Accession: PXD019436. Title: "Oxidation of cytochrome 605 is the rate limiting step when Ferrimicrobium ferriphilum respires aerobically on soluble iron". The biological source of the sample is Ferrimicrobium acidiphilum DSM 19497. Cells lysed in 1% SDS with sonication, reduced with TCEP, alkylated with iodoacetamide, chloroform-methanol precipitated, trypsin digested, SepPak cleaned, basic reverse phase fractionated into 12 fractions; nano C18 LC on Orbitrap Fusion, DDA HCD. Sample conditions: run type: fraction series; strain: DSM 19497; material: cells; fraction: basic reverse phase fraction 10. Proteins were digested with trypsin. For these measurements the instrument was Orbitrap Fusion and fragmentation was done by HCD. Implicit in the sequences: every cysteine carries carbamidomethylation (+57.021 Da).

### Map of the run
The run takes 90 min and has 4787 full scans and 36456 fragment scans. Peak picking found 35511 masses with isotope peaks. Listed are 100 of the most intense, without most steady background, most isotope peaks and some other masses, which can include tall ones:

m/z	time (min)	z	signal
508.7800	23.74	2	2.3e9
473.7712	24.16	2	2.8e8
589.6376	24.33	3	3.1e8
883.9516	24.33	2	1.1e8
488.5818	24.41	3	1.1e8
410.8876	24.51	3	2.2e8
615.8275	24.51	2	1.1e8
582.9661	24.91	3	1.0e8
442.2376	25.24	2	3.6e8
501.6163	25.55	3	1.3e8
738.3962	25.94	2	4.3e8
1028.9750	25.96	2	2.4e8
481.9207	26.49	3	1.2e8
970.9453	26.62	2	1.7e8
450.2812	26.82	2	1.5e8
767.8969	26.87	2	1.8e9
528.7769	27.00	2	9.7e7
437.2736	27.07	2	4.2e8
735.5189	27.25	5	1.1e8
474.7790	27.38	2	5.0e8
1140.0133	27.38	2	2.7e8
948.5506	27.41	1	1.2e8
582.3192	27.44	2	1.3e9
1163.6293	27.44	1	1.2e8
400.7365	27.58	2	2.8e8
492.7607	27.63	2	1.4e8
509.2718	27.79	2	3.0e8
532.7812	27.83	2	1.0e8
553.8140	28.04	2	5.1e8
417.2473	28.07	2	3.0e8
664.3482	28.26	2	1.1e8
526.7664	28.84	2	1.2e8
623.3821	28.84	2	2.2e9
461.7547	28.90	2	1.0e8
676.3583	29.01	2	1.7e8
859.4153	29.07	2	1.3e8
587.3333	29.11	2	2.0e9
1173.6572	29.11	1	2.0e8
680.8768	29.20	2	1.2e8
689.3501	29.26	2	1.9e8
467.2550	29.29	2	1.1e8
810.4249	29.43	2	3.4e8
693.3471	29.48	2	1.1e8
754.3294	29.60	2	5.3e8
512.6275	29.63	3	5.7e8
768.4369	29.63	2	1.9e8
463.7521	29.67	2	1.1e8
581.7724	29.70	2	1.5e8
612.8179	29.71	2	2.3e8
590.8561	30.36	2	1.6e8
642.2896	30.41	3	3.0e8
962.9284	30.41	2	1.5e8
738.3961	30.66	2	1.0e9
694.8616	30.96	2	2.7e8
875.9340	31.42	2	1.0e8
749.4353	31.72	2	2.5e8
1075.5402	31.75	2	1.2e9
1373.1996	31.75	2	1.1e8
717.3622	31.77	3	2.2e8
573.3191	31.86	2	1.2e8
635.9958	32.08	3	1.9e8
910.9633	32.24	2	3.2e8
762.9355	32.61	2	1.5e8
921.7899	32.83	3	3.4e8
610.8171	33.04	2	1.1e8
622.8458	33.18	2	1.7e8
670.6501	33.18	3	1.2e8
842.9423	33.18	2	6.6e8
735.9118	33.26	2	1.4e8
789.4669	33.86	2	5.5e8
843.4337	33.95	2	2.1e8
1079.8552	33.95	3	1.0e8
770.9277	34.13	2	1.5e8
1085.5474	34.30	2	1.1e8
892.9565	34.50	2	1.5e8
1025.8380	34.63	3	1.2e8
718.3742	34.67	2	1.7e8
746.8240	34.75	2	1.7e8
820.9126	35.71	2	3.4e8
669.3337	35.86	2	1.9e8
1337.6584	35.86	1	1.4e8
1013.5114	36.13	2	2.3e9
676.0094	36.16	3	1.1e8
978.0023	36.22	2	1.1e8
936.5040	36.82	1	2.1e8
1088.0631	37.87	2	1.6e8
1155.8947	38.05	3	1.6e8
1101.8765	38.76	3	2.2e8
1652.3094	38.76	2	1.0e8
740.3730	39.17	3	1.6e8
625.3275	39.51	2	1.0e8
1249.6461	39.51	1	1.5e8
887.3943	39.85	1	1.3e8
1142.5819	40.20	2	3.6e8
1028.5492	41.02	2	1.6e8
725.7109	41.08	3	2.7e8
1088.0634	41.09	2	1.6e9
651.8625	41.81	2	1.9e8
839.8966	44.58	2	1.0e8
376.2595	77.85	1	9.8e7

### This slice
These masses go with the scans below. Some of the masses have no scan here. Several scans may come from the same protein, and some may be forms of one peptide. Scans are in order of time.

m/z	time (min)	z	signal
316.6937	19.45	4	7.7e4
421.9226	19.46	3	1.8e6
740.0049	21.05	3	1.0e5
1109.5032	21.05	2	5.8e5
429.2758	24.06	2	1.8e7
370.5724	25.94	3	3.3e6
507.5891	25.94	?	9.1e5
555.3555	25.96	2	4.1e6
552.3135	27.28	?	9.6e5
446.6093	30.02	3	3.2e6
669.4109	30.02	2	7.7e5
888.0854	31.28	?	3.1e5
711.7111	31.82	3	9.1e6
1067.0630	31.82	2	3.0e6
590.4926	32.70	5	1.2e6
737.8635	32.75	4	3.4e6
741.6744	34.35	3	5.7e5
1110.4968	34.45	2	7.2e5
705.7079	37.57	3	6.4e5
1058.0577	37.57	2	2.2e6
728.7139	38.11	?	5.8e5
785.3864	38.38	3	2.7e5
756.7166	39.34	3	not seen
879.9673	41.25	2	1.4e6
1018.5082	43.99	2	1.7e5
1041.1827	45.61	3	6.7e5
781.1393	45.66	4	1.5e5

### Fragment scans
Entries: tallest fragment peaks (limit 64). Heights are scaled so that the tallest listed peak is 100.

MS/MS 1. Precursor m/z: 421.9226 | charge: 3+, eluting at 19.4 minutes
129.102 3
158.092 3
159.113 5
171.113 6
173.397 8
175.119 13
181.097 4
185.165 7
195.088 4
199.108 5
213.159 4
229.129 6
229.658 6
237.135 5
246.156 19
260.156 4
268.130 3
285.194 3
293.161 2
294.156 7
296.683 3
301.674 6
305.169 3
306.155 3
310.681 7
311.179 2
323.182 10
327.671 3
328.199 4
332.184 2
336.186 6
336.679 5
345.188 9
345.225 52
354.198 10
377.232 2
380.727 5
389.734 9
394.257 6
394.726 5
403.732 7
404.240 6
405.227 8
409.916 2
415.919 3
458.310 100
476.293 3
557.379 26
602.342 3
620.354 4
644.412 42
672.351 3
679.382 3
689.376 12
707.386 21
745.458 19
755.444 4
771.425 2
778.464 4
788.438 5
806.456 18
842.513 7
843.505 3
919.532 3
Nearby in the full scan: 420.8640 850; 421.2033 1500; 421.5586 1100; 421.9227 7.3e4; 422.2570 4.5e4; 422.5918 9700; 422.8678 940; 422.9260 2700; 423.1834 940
Proposed sequence: KGHVPTSVLVAR
How sure: 0.99
Source protein: Trigger factor (tig, A0A0D8FY46)
Fragment assignments: y1 +R 175.119, y2 +A 246.156, y3 +V 345.225, y4 +L 458.310, y4++ 229.658, y5 +V 557.379, y6 +S 644.412, y7 +T 745.458, y8 +P 842.513, b3 +KGH 323.182, b5++ +VP 260.156, b6 +T 620.354, b6++ 310.681, b7 +S 707.386, b7++ 354.198, b8 +V 806.456, b8++ 403.732, b9 +L 919.532, y1-NH3 158.092, y2-NH3 229.129, y3-NH3 328.199, b3-H2O 305.169, b3-NH3 306.155, b4-H2O 404.240, b4-NH3 405.227, b6-H2O 602.342, b6-H2O++ 301.674, b7-H2O 689.376, b7-H2O++ 345.188, b8-H2O 788.438, b8-H2O++ 394.726, a8 778.464, precursor-H2O+++ 415.919, int. VA 171.113, int. PT-H2O 181.097, int. VL-CO 185.165, int. GH 195.088, int. PT 199.108, int. VL 213.159, int. HV 237.135, int. GHV 294.156

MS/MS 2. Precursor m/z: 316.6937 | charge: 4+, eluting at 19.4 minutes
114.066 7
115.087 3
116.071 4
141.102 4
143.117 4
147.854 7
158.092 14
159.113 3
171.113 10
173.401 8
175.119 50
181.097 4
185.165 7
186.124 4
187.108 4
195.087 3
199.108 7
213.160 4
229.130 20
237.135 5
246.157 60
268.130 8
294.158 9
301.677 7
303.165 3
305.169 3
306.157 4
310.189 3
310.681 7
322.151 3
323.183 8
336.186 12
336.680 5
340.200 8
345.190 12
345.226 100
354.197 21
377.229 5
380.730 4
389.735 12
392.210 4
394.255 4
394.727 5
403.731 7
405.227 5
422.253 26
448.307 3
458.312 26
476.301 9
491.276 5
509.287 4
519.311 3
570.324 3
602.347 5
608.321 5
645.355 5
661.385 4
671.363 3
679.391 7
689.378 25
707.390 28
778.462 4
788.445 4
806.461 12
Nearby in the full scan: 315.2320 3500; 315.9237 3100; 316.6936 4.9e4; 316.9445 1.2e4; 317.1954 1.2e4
Same neutral mass as scan 1, at another charge and at about the same time. Shared peaks include scan 1's b7, b7++, b8, b8++, y1, y2, y3 and y4.
Proposed sequence: KGHVPTSVLVAR
How sure: 0.99
Source protein: Trigger factor (tig, A0A0D8FY46)
Fragment assignments: y1 +R 175.119, y2 +A 246.157, y3 +V 345.226, y4 +L 458.312, b2 +KG 186.124, b3 +H 323.183, b4 +V 422.253, b5 +P 519.311, b6++ +T 310.681, b7 +S 707.390, b7++ 354.197, b8 +V 806.461, b8++ 403.731, y1-NH3 158.092, y2-NH3 229.130, b3-H2O 305.169, b3-NH3 306.157, b4-NH3 405.227, b6-H2O 602.347, b6-H2O++ 301.677, b7-H2O 689.378, b7-H2O++ 345.190, b8-H2O 788.445, b8-H2O++ 394.727, a4 394.255, a7 679.391, a8 778.462, int. VA-CO 143.117, int. SV-CO 159.113, int. VA 171.113, int. PT-H2O 181.097, int. VL-CO 185.165, int. SV 187.108, int. GH 195.087, int. PT 199.108, int. VL 213.160, int. HV 237.135, int. GHV 294.158

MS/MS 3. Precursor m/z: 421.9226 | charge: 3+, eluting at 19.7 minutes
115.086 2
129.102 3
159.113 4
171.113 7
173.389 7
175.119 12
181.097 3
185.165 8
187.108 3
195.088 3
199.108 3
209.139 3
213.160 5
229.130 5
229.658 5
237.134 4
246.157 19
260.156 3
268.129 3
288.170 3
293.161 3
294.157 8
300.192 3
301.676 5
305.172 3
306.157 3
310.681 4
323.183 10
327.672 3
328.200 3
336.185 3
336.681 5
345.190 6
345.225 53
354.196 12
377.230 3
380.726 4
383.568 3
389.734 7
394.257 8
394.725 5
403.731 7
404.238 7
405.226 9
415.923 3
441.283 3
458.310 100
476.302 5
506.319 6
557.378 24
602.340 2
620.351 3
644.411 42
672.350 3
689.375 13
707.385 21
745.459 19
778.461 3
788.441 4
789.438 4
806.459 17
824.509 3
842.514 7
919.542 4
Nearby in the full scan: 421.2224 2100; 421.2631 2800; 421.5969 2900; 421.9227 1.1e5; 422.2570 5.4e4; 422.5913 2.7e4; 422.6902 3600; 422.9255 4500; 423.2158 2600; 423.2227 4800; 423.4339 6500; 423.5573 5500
The same precursor as scan 1 and at about the same time. Recurring here: that scan's y2, y3, y4, y4++, y5, y6, y7 and y8.
Proposed sequence: KGHVPTSVLVAR
How sure: 0.99
Source protein: Trigger factor (tig, A0A0D8FY46)
Fragment assignments: y1 +R 175.119, y2 +A 246.157, y3 +V 345.225, y4 +L 458.310, y4++ 229.658, y5 +V 557.378, y6 +S 644.411, y7 +T 745.459, y8 +P 842.514, b3 +KGH 323.183, b5++ +VP 260.156, b6 +T 620.351, b6++ 310.681, b7 +S 707.385, b7++ 354.196, b8 +V 806.459, b8++ 403.731, b9 +L 919.542, y2-NH3 229.130, y3-NH3 328.200, y4-NH3 441.283, y8-H2O 824.509, b3-H2O 305.172, b3-NH3 306.157, b4-H2O 404.238, b4-NH3 405.226, b6-H2O 602.340, b6-H2O++ 301.676, b7-H2O 689.375, b7-H2O++ 345.190, b8-H2O 788.441, b8-H2O++ 394.725, a8 778.461, precursor-H2O+++ 415.923, int. SV-CO 159.113, int. VA 171.113, int. PT-H2O 181.097, int. VL-CO 185.165, int. SV 187.108, int. GH 195.088, int. PT 199.108, int. HV-CO 209.139, int. VL 213.160, int. HV 237.134, int. GHV 294.157, int. SVL 300.192, b8-H2O isotope 789.438

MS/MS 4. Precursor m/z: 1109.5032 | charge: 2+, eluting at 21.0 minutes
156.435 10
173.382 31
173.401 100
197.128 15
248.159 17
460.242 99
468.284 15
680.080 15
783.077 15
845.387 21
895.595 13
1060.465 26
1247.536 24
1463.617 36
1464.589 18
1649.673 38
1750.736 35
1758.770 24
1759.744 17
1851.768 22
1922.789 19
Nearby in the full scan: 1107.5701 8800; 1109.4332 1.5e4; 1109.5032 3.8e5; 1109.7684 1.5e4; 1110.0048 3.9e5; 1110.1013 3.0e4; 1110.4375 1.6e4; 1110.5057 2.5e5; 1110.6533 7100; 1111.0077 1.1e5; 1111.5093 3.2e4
Proposed sequence: VPVATTGESESAEDGEAQPDTK
How sure: 0.90
Source protein: Trigger factor (tig, A0A0D8FY46)
Fragment assignments: y2 +TK 248.159, y4 +PD 460.242, y8 845.387, y12 1247.536, y14 +SE 1463.617, y16 +GE 1649.673, y17 +T 1750.736, y18 +T 1851.768, y19 +A 1922.789, b2 +VP 197.128, b5 +VAT 468.284, b18 1758.770

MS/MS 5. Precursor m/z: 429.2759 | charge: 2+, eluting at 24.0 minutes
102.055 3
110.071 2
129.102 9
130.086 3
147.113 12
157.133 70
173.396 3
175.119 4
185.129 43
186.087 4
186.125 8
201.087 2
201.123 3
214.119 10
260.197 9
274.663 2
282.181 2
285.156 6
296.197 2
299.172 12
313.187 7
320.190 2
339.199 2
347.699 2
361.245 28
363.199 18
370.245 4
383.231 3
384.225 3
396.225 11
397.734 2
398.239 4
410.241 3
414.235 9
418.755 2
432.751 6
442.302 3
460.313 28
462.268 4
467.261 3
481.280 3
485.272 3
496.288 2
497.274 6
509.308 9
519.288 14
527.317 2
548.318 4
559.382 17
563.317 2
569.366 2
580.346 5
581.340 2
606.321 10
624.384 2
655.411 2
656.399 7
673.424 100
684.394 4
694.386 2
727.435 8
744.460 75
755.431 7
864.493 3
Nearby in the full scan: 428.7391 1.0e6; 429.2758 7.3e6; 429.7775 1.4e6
Proposed sequence: LANVVTIK
How sure: 0.99
Source protein: Trigger factor (tig, A0A0D8FY46)
Fragment assignments: y1 +K 147.113, y2 +I 260.197, y3 +T 361.245, y4 +V 460.313, y5 +V 559.382, y6 +N 673.424, y7 +A 744.460, b2 +LA 185.129, b3 +N 299.172, b4 +V 398.239, y1-H2O 129.102, y1-NH3 130.086, y4-H2O 442.302, y6-H2O 655.411, y6-NH3 656.399, y7-NH3 727.435, b6-H2O 580.346, a2 157.133, a4 370.245, int. AN 186.087, int. NV-CO 186.125, int. VT 201.123, int. NV 214.119, int. ANV 285.156, int. NVV 313.187, int. ANVV 384.225, int. NVVT 414.235

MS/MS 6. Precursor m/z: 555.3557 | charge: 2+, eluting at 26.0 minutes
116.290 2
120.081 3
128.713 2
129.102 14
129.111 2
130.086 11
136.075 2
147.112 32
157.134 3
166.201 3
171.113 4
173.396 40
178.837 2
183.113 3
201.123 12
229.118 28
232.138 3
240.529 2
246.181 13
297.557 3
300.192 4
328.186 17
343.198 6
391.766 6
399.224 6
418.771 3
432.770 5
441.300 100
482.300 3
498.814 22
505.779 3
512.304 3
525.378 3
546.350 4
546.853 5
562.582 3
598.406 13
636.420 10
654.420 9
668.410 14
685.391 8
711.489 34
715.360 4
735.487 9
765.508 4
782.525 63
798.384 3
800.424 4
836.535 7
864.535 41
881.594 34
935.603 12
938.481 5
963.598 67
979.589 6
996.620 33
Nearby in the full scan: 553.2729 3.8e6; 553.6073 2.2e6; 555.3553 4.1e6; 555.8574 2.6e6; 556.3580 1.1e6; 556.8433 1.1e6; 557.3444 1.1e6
Proposed sequence: LDVALRPVVK
How sure: 0.99
Source protein: Trigger factor (tig, A0A0D8FY46)
Fragment assignments: y1 +K 147.112, y2 +V 246.181, y5 +RPV 598.406, y6 +L 711.489, y7 +A 782.525, y7++ 391.766, y8 +V 881.594, y8++ 441.300, y9 +D 996.620, y9++ 498.814, b2 +LD 229.118, b3 +V 328.186, b4 +A 399.224, b5 +L 512.304, b6 +R 668.410, b8 +PV 864.535, b8++ 432.770, b9 +V 963.598, b9++ 482.300, y1-H2O 129.102, y1-NH3 130.086, y9-NH3 979.589, a2 201.123, a3 300.192, a8 836.535, a9 935.603, precursor-H2O++ 546.350, int. VA 171.113, precursor-H2O++ isotope 546.853

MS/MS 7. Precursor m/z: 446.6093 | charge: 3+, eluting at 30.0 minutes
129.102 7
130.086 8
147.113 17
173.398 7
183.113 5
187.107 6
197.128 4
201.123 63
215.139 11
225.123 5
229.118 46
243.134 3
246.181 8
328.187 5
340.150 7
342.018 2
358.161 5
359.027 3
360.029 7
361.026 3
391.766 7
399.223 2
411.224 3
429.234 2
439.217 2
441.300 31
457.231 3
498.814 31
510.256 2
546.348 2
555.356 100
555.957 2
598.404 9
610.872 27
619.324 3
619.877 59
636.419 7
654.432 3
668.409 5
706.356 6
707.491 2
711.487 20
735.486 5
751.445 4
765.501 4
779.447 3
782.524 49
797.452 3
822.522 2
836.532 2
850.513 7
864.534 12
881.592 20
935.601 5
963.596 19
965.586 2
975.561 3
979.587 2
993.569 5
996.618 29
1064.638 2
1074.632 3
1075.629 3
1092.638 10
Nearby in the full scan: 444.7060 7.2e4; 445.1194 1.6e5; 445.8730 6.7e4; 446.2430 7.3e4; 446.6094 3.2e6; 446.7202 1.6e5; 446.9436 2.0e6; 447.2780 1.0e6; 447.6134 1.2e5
Relative to scan 6, the neutral mass is about 228.11 Da heavier. Recurring here: scan 6's y5, y6, y7, y7++, y8, y8++, y9 and y9++. Moved by the same mass: that scan's b2 to 457.231 (b4 here), b8 to 1092.638 (b10 here).
Proposed sequence: VELDVALRPVVK
How sure: 0.99
Source protein: Trigger factor (tig, A0A0D8FY46)
Fragment assignments: y1 +K 147.113, y2 +V 246.181, y5 +RPV 598.404, y6 +L 711.487, y7 +A 782.524, y7++ 391.766, y8 +V 881.592, y8++ 441.300, y9 +D 996.618, y9++ 498.814, y10++ +L 555.356, y11++ +E 619.877, b2 +VE 229.118, b4 +LD 457.231, b9 993.569, b10 +V 1092.638, y1-H2O 129.102, y1-NH3 130.086, y7-NH3 765.501, y9-NH3 979.587, y10-H2O++ 546.348, y11-H2O++ 610.872, b4-H2O 439.217, b9-H2O 975.561, b10-H2O 1074.632, a2 201.123, a4 429.234, int. PV 197.128, int. EL-CO 215.139, int. EL-H2O 225.123, int. EL 243.134, int. LDV 328.187, int. ELD-H2O 340.150, int. ELD 358.161, int. LDVA 399.223, b10-H2O isotope 1075.629

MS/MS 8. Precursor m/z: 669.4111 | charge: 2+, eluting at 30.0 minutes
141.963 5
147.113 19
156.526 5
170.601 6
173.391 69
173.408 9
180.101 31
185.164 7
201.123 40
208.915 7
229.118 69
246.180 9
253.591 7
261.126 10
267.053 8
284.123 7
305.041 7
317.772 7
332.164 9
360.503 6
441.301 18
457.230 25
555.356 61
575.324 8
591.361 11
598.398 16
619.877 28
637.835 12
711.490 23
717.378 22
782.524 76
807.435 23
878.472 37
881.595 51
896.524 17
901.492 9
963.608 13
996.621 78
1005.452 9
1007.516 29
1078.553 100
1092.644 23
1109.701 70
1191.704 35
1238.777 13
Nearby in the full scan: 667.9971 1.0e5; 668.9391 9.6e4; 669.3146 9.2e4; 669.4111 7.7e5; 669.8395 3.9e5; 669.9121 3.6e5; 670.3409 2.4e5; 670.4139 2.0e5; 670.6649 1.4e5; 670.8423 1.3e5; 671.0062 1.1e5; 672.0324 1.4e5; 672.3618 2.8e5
Same neutral mass as scan 7, in a different charge state and at about the same time. Shared peaks include scan 7's y5, y6, y7, y8, y8++, y9, y10++ and y11++.
Proposed sequence: VELDVALRPVVK
How sure: 0.99
Source protein: Trigger factor (tig, A0A0D8FY46)
Fragment assignments: y1 +K 147.113, y2 +V 246.180, y5 +RPV 598.398, y6 +L 711.490, y7 +A 782.524, y8 +V 881.595, y8++ 441.301, y9 +D 996.621, y10 +L 1109.701, y10++ 555.356, y11++ +E 619.877, b2 +VE 229.118, b4 +LD 457.230, b8 896.524, b10 +PV 1092.644, b11 +V 1191.704, a2 201.123

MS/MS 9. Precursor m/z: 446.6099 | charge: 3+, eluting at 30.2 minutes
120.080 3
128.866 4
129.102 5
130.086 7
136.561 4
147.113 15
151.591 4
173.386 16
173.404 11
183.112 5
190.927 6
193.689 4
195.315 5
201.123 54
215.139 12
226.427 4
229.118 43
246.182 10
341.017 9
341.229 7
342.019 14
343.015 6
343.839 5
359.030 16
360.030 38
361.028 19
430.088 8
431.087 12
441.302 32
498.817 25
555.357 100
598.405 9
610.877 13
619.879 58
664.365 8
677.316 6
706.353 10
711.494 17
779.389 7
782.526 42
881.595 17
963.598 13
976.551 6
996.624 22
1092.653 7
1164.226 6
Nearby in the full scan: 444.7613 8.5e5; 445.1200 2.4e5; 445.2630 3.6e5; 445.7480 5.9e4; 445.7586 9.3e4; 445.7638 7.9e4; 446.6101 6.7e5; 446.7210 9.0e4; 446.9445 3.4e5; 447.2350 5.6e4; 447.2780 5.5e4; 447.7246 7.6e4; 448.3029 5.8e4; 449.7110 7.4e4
Same neutral mass as scan 8, in a different charge state and at about the same time. The peaks in common include that scan's y5, y6, y7, y8, y8++, y9, y10++ and y11++.
Proposed sequence: VELDVALRPVVK
How sure: 0.99
Source protein: Trigger factor (tig, A0A0D8FY46)
Fragment assignments: y1 +K 147.113, y2 +V 246.182, y5 +RPV 598.405, y6 +L 711.494, y7 +A 782.526, y8 +V 881.595, y8++ 441.302, y9 +D 996.624, y9++ 498.817, y10++ +L 555.357, y11++ +E 619.879, b2 +VE 229.118, b10 1092.653, y1-H2O 129.102, y1-NH3 130.086, y11-H2O++ 610.877, b9-NH3 976.551, a2 201.123, int. ALR 341.229

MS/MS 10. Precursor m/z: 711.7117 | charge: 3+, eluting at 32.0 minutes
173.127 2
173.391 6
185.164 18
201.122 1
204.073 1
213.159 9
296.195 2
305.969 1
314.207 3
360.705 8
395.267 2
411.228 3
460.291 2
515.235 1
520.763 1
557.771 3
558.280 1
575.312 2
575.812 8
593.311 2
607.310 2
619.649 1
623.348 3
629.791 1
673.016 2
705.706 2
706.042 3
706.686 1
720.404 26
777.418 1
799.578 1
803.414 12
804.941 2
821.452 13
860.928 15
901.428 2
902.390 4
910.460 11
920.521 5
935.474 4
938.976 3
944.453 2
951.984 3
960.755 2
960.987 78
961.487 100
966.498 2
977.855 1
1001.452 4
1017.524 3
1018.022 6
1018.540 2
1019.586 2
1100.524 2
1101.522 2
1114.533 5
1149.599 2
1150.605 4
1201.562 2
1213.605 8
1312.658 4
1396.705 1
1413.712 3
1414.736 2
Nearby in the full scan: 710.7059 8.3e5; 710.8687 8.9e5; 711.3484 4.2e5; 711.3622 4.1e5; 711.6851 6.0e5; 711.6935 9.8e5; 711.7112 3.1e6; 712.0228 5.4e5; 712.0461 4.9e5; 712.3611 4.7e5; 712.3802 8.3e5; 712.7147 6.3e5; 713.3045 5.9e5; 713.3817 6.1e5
Proposed sequence: VITVDGEREDVVTPYLTAR
How sure: 0.99
Source protein: Trigger factor (tig, A0A0D8FY46)
Fragment assignments: y4 460.291, y5 +Y 623.348, y6 +P 720.404, y6++ 360.705, y7 +T 821.452, y7++ 411.228, y8 +V 920.521, y9 +V 1019.586, y14++ 803.414, y15++ +D 860.928, y16++ +V 910.460, y17++ +T 960.987, y18++ +I 1017.524, b2 +VI 213.159, b3 +T 314.207, b10 1114.533, b10++ 557.771, b11 +V 1213.605, b11++ 607.310, b13 +VT 1413.712, y17-H2O++ 951.984, b3-H2O 296.195, b4-H2O 395.267, b13-NH3 1396.705, b17-H2O++ 935.474, a2 185.164, precursor-H2O+++ 705.706, precursor-NH3+++ 706.042, int. TV-CO 173.127, int. TV 201.122, y17++ isotope 961.487, y18++ isotope 1018.022

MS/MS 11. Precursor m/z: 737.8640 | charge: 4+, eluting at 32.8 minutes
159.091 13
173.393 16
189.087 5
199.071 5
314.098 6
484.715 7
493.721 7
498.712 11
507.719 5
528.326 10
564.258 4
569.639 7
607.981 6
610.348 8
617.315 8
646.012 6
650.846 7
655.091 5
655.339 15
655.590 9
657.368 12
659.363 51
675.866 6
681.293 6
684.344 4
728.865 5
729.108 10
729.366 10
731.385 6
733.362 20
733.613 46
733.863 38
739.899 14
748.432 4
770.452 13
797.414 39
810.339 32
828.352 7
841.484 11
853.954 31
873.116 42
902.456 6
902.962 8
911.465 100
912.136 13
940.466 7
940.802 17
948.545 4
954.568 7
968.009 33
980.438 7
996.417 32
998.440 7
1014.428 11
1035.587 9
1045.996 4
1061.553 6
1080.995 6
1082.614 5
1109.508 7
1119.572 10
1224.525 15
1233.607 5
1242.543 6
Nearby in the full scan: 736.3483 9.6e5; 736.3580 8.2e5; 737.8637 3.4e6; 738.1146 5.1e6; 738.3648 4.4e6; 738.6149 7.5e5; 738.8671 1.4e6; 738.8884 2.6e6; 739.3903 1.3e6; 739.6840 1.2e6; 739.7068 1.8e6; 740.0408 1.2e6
Proposed sequence: ESDPNREWLDLDQMHQLALEQRPK
How sure: 0.99
Source protein: Serine hydroxymethyltransferase (glyA, A0A0D8FYN4)
Fragment assignments: y4 528.326, y5 +E 657.368, y6 +L 770.452, y7 +A 841.484, y8 +L 954.568, y10++ +HQ 610.348, y11++ +M 675.866, y12++ +Q 739.899, y13++ +D 797.414, y14++ +L 853.954, y14+++ 569.639, y15++ +D 911.465, y15+++ 607.981, y16++ +L 968.009, y21+++ 873.116, y21++++ 655.091, y23+++ +SD 940.466, b7 828.352, b8 +W 1014.428, b8++ 507.719, b9++ +L 564.258, b10 +D 1242.543, y12-NH3++ 731.385, y15-H2O++ 902.456, y15-NH3++ 902.962, b2-H2O 199.071, b3-H2O 314.098, b6-H2O 681.293, b7-H2O 810.339, b8-H2O 996.417, b8-H2O++ 498.712, b9-H2O 1109.508, b10-H2O 1224.525, b18-H2O++ 1080.995, a2 189.087, precursor-H2O++++ 733.362, precursor-NH3++++ 733.613, imm. W 159.091, y21++++ isotope 655.339, y21++++ 2nd isotope 655.590, precursor-NH3++++ isotope 733.863, y23+++ isotope 940.802

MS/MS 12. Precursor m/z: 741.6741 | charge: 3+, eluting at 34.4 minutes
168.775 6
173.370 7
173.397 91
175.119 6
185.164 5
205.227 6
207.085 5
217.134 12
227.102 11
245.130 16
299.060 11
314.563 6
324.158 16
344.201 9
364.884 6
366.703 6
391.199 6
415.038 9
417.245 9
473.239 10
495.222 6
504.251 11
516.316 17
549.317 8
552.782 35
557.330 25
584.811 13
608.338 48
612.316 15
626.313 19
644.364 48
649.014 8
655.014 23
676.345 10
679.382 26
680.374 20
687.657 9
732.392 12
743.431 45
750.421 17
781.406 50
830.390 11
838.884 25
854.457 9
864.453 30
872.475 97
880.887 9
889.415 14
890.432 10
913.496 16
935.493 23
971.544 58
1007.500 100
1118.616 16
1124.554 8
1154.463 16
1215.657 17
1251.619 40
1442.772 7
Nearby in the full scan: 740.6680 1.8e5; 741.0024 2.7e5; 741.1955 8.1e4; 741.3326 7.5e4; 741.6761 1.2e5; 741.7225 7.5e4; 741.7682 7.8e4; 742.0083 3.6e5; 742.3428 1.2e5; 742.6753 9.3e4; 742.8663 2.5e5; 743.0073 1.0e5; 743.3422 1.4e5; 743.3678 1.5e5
Proposed sequence: YGLQTMCEGGGMANAYVIER isolated at M+3
How sure: 0.90
Source protein: Beta-ketoadipyl-CoA thiolase (pcaF1, A0A0D8FWB8)
Fragment assignments: y1 +R 175.119, y3 +IE 417.245, y4 +V 516.316, y5 +Y 679.382, y6 +A 750.421, y7 +N 864.453, y8 +A 935.493, b11 1154.463, y6-H2O 732.392, y6-H2O++ 366.703

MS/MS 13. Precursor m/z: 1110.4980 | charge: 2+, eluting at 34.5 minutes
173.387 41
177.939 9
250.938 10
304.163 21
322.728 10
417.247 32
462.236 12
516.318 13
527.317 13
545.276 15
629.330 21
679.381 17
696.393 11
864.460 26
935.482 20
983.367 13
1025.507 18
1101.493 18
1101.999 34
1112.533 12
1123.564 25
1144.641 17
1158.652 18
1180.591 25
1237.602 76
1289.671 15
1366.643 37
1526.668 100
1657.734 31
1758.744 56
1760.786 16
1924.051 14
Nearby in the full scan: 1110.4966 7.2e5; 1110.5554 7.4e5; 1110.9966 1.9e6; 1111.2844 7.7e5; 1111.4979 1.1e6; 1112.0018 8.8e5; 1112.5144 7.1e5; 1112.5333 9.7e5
Proposed sequence: YGLQTMCEGGGMANAYVIER
How sure: 0.99
Source protein: Beta-ketoadipyl-CoA thiolase (pcaF1, A0A0D8FWB8)
Fragment assignments: y2 +ER 304.163, y3 +I 417.247, y4 +V 516.318, y5 +Y 679.381, y7 +NA 864.460, y8 +A 935.482, y10 +GM 1123.564, y11 +G 1180.591, y12 +G 1237.602, y13 +E 1366.643, y14 +C 1526.668, y15 +M 1657.734, y16 +T 1758.744, b4 462.236, b5-H2O 545.276, precursor-H2O++ 1101.493, precursor-NH3++ 1101.999

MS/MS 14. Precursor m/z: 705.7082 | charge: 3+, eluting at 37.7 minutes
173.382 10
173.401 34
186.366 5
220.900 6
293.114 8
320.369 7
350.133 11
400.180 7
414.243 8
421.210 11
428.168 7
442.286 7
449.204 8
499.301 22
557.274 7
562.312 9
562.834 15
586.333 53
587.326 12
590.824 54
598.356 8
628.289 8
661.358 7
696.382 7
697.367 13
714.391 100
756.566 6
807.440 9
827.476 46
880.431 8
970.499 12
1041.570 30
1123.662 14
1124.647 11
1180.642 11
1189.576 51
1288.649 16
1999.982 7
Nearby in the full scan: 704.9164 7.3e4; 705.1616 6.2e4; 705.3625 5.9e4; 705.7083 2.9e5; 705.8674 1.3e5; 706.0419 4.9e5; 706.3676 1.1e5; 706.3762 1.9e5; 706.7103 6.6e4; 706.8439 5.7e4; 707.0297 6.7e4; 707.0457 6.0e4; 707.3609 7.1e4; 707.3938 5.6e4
Proposed sequence: YEGVIVENGLDVIQSPNLR
How sure: 0.99
Source protein: Trigger factor (tig, A0A0D8FY46)
Fragment assignments: y4 499.301, y5 +S 586.333, y6 +Q 714.391, y7 +I 827.476, y7++ 414.243, y9 +DV 1041.570, b2 +YE 293.114, b3 +G 350.133, b4 +V 449.204, b6 +IV 661.358, b11 1189.576, b12 +V 1288.649, y6-H2O 696.382, y6-NH3 697.367, a4 421.210

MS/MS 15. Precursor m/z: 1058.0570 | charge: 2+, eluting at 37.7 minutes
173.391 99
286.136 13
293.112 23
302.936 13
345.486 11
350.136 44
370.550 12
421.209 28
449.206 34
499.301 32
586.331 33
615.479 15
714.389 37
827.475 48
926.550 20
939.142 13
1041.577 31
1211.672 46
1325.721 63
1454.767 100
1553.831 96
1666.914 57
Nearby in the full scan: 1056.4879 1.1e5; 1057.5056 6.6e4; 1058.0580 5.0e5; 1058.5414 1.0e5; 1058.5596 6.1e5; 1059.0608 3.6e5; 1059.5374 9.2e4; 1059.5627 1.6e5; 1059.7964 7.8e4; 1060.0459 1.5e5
The same neutral mass as scan 14, in a different charge state and at about the same time. The peaks in common include that scan's b2, b3, b4, y4, y5, y6, y7 and y9.
Proposed sequence: YEGVIVENGLDVIQSPNLR
How sure: 0.99
Source protein: Trigger factor (tig, A0A0D8FY46)
Fragment assignments: y4 499.301, y5 +S 586.331, y6 +Q 714.389, y7 +I 827.475, y8 +V 926.550, y9 +D 1041.577, y11 +GL 1211.672, y12 +N 1325.721, y13 +E 1454.767, y14 +V 1553.831, y15 +I 1666.914, b2 +YE 293.112, b3 +G 350.136, b4 +V 449.206, a4 421.209

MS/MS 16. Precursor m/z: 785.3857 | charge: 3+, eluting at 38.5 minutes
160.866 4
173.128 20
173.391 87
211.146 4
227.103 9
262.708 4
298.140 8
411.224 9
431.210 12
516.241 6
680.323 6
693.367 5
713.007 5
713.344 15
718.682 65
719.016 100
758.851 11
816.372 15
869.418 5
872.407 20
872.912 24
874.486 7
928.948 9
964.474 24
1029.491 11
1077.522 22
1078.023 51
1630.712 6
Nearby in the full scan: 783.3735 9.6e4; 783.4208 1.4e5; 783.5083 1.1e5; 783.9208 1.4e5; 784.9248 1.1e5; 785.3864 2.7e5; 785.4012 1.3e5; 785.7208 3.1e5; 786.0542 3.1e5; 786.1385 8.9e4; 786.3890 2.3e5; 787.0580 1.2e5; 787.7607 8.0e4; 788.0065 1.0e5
Proposed sequence: TVPEALLNSAYQQELHEFGHA
How sure: 0.90
Source protein: Trigger factor (tig, A0A0D8FY46)
Fragment assignments: y4 431.210, y13++ 758.851, y14 +N 1630.712, y15++ +L 872.407, y16++ +L 928.948, y17++ +A 964.474, y19++ +PE 1077.522, y19+++ 718.682, a2 173.128, int. PEA 298.140, int. PEAL 411.224, y19+++ isotope 719.016, y15++ isotope 872.912, y19++ isotope 1078.023

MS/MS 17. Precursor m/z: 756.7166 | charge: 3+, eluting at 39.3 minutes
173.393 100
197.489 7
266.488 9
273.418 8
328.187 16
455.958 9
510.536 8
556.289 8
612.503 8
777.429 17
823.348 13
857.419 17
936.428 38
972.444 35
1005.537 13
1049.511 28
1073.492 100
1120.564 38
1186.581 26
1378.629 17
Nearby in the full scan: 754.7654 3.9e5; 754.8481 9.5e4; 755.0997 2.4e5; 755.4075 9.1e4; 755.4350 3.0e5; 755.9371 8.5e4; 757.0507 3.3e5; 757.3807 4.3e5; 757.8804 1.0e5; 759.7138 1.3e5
Proposed sequence: YRECDVLLVDDIQFLQNK
How sure: 0.90
Source protein: Chromosomal replication initiator protein DnaA (dnaA1, A0A0D8FTJ1)
Fragment assignments: y6 777.429, y8 +DI 1005.537, y9 +D 1120.564, b6 823.348, b7 +L 936.428, b8 +L 1049.511, b11 +VDD 1378.629
Likely also present: VDLITDTAEAFYR (2+), giving b3 328.187, y4 556.289, y7 857.419, y8 972.444, y9 1073.492, y10 1186.581

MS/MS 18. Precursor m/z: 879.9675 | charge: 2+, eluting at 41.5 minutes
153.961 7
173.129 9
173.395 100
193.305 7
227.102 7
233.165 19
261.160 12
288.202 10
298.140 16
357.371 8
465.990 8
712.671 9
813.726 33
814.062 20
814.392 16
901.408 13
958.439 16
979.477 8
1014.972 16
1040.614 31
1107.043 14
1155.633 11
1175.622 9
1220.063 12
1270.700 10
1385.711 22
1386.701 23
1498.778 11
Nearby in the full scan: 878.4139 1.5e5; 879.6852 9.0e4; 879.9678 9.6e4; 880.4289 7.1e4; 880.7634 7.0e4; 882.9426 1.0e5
Proposed sequence: IFIDDDPNITVLDIR
How sure: 0.90
Source protein: Replicative DNA helicase (dnaB, A0A0D8FY36)
Fragment assignments: y2 +IR 288.202, y9 1040.614, y10 +D 1155.633, y12 +DD 1385.711, y13 +I 1498.778, b2 +IF 261.160, a2 233.165

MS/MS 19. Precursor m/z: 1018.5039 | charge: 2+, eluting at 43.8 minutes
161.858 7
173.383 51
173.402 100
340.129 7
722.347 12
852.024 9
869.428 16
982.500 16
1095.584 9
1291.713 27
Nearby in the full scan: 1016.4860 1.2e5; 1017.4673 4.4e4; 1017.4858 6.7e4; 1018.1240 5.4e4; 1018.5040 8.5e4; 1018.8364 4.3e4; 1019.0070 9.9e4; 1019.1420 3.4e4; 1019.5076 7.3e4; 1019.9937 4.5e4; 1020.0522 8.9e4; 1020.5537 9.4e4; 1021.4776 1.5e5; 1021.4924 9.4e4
Proposed sequence: VAENSEDPVLIFSLEMSR
How sure: 0.90
Source protein: Replicative DNA helicase (dnaB, A0A0D8FY36)
Fragment assignments: y6 722.347, y7 +F 869.428, y8 +I 982.500, y9 +L 1095.584, y11 +PV 1291.713

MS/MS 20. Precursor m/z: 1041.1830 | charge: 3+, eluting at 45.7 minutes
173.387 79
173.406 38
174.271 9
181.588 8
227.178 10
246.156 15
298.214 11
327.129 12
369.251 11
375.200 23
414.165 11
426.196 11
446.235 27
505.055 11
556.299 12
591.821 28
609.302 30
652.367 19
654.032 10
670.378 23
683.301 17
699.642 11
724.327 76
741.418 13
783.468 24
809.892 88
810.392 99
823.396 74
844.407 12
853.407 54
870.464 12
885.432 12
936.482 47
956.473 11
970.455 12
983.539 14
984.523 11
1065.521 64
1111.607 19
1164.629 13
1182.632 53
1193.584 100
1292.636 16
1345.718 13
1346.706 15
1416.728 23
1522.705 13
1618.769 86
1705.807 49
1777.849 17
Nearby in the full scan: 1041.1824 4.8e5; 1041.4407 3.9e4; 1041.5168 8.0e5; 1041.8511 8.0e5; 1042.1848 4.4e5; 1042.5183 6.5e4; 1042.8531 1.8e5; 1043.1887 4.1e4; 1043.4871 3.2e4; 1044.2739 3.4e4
Proposed sequence: LIAAATEIAEQAYASPNDVQEIVDYAEAR
How sure: 0.99
Source protein: Replicative DNA helicase (dnaB, A0A0D8FY36)
Fragment assignments: y2 +AR 246.156, y3 +E 375.200, y4 +A 446.235, y5 +Y 609.302, y6 +D 724.327, y7 +V 823.396, y8 +I 936.482, y9 +E 1065.521, y10 +Q 1193.584, y11 +V 1292.636, y14 +PND 1618.769, y14++ 809.892, y15 +S 1705.807, y15++ 853.407, y17++ +YA 970.455, b2 +LI 227.178, b3 +A 298.214, b4 +A 369.251, b7 +ATE 670.378, b8 +I 783.468, b10 +AE 983.539, b11 +Q 1111.607, b12 +A 1182.632, b13 +Y 1345.718, b14 +A 1416.728, y15-H2O++ 844.407, b7-H2O 652.367, b12-H2O 1164.629, int. PND 327.129, int. SPND 414.165, int. PNDV 426.196, int. PNDVQE 683.301, y14++ isotope 810.392

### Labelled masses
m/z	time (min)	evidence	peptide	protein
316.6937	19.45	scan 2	KGHVPTSVLVAR	tig
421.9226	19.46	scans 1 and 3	KGHVPTSVLVAR	tig
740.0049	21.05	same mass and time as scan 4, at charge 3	VPVATTGESESAEDGEAQPDTK	tig
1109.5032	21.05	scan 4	VPVATTGESESAEDGEAQPDTK	tig
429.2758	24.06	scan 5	LANVVTIK	tig
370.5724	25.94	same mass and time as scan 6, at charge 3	LDVALRPVVK	tig
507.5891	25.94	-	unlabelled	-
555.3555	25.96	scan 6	LDVALRPVVK	tig
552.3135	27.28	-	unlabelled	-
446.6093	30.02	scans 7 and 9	VELDVALRPVVK	tig
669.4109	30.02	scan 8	VELDVALRPVVK	tig
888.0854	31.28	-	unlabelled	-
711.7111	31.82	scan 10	VITVDGEREDVVTPYLTAR	tig
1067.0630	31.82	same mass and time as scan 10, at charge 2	VITVDGEREDVVTPYLTAR	tig
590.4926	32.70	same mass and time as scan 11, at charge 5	ESDPNREWLDLDQMHQLALEQRPK	glyA
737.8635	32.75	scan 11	ESDPNREWLDLDQMHQLALEQRPK	glyA
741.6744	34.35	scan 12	YGLQTMCEGGGMANAYVIER isolated at M+3	pcaF1
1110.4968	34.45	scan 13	YGLQTMCEGGGMANAYVIER	pcaF1
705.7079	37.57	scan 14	YEGVIVENGLDVIQSPNLR	tig
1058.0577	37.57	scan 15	YEGVIVENGLDVIQSPNLR	tig
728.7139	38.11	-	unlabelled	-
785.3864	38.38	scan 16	TVPEALLNSAYQQELHEFGHA	tig
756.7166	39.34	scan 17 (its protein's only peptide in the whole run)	YRECDVLLVDDIQFLQNK	dnaA1 (rests on one peptide)
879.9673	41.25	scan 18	IFIDDDPNITVLDIR	dnaB
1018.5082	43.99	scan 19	VAENSEDPVLIFSLEMSR	dnaB
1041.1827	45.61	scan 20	LIAAATEIAEQAYASPNDVQEIVDYAEAR	dnaB
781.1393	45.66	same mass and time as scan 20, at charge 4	LIAAATEIAEQAYASPNDVQEIVDYAEAR	dnaB

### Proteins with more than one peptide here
- Scans 1, 2, 3, 4, 5, 6, 7, 8, 9, 10, 14, 15 and 16: 8 peptides of Trigger factor (tig, A0A0D8FY46). These scans cover residues 47-58, 77-95, 107-118, 170-188, 211-232, 302-322 and 419-426 of its 460 residues.
- Scans 18, 19 and 20: 3 peptides of Replicative DNA helicase (dnaB, A0A0D8FY36). These scans cover residues 123-151, 233-250 and 294-308 of its 587 residues.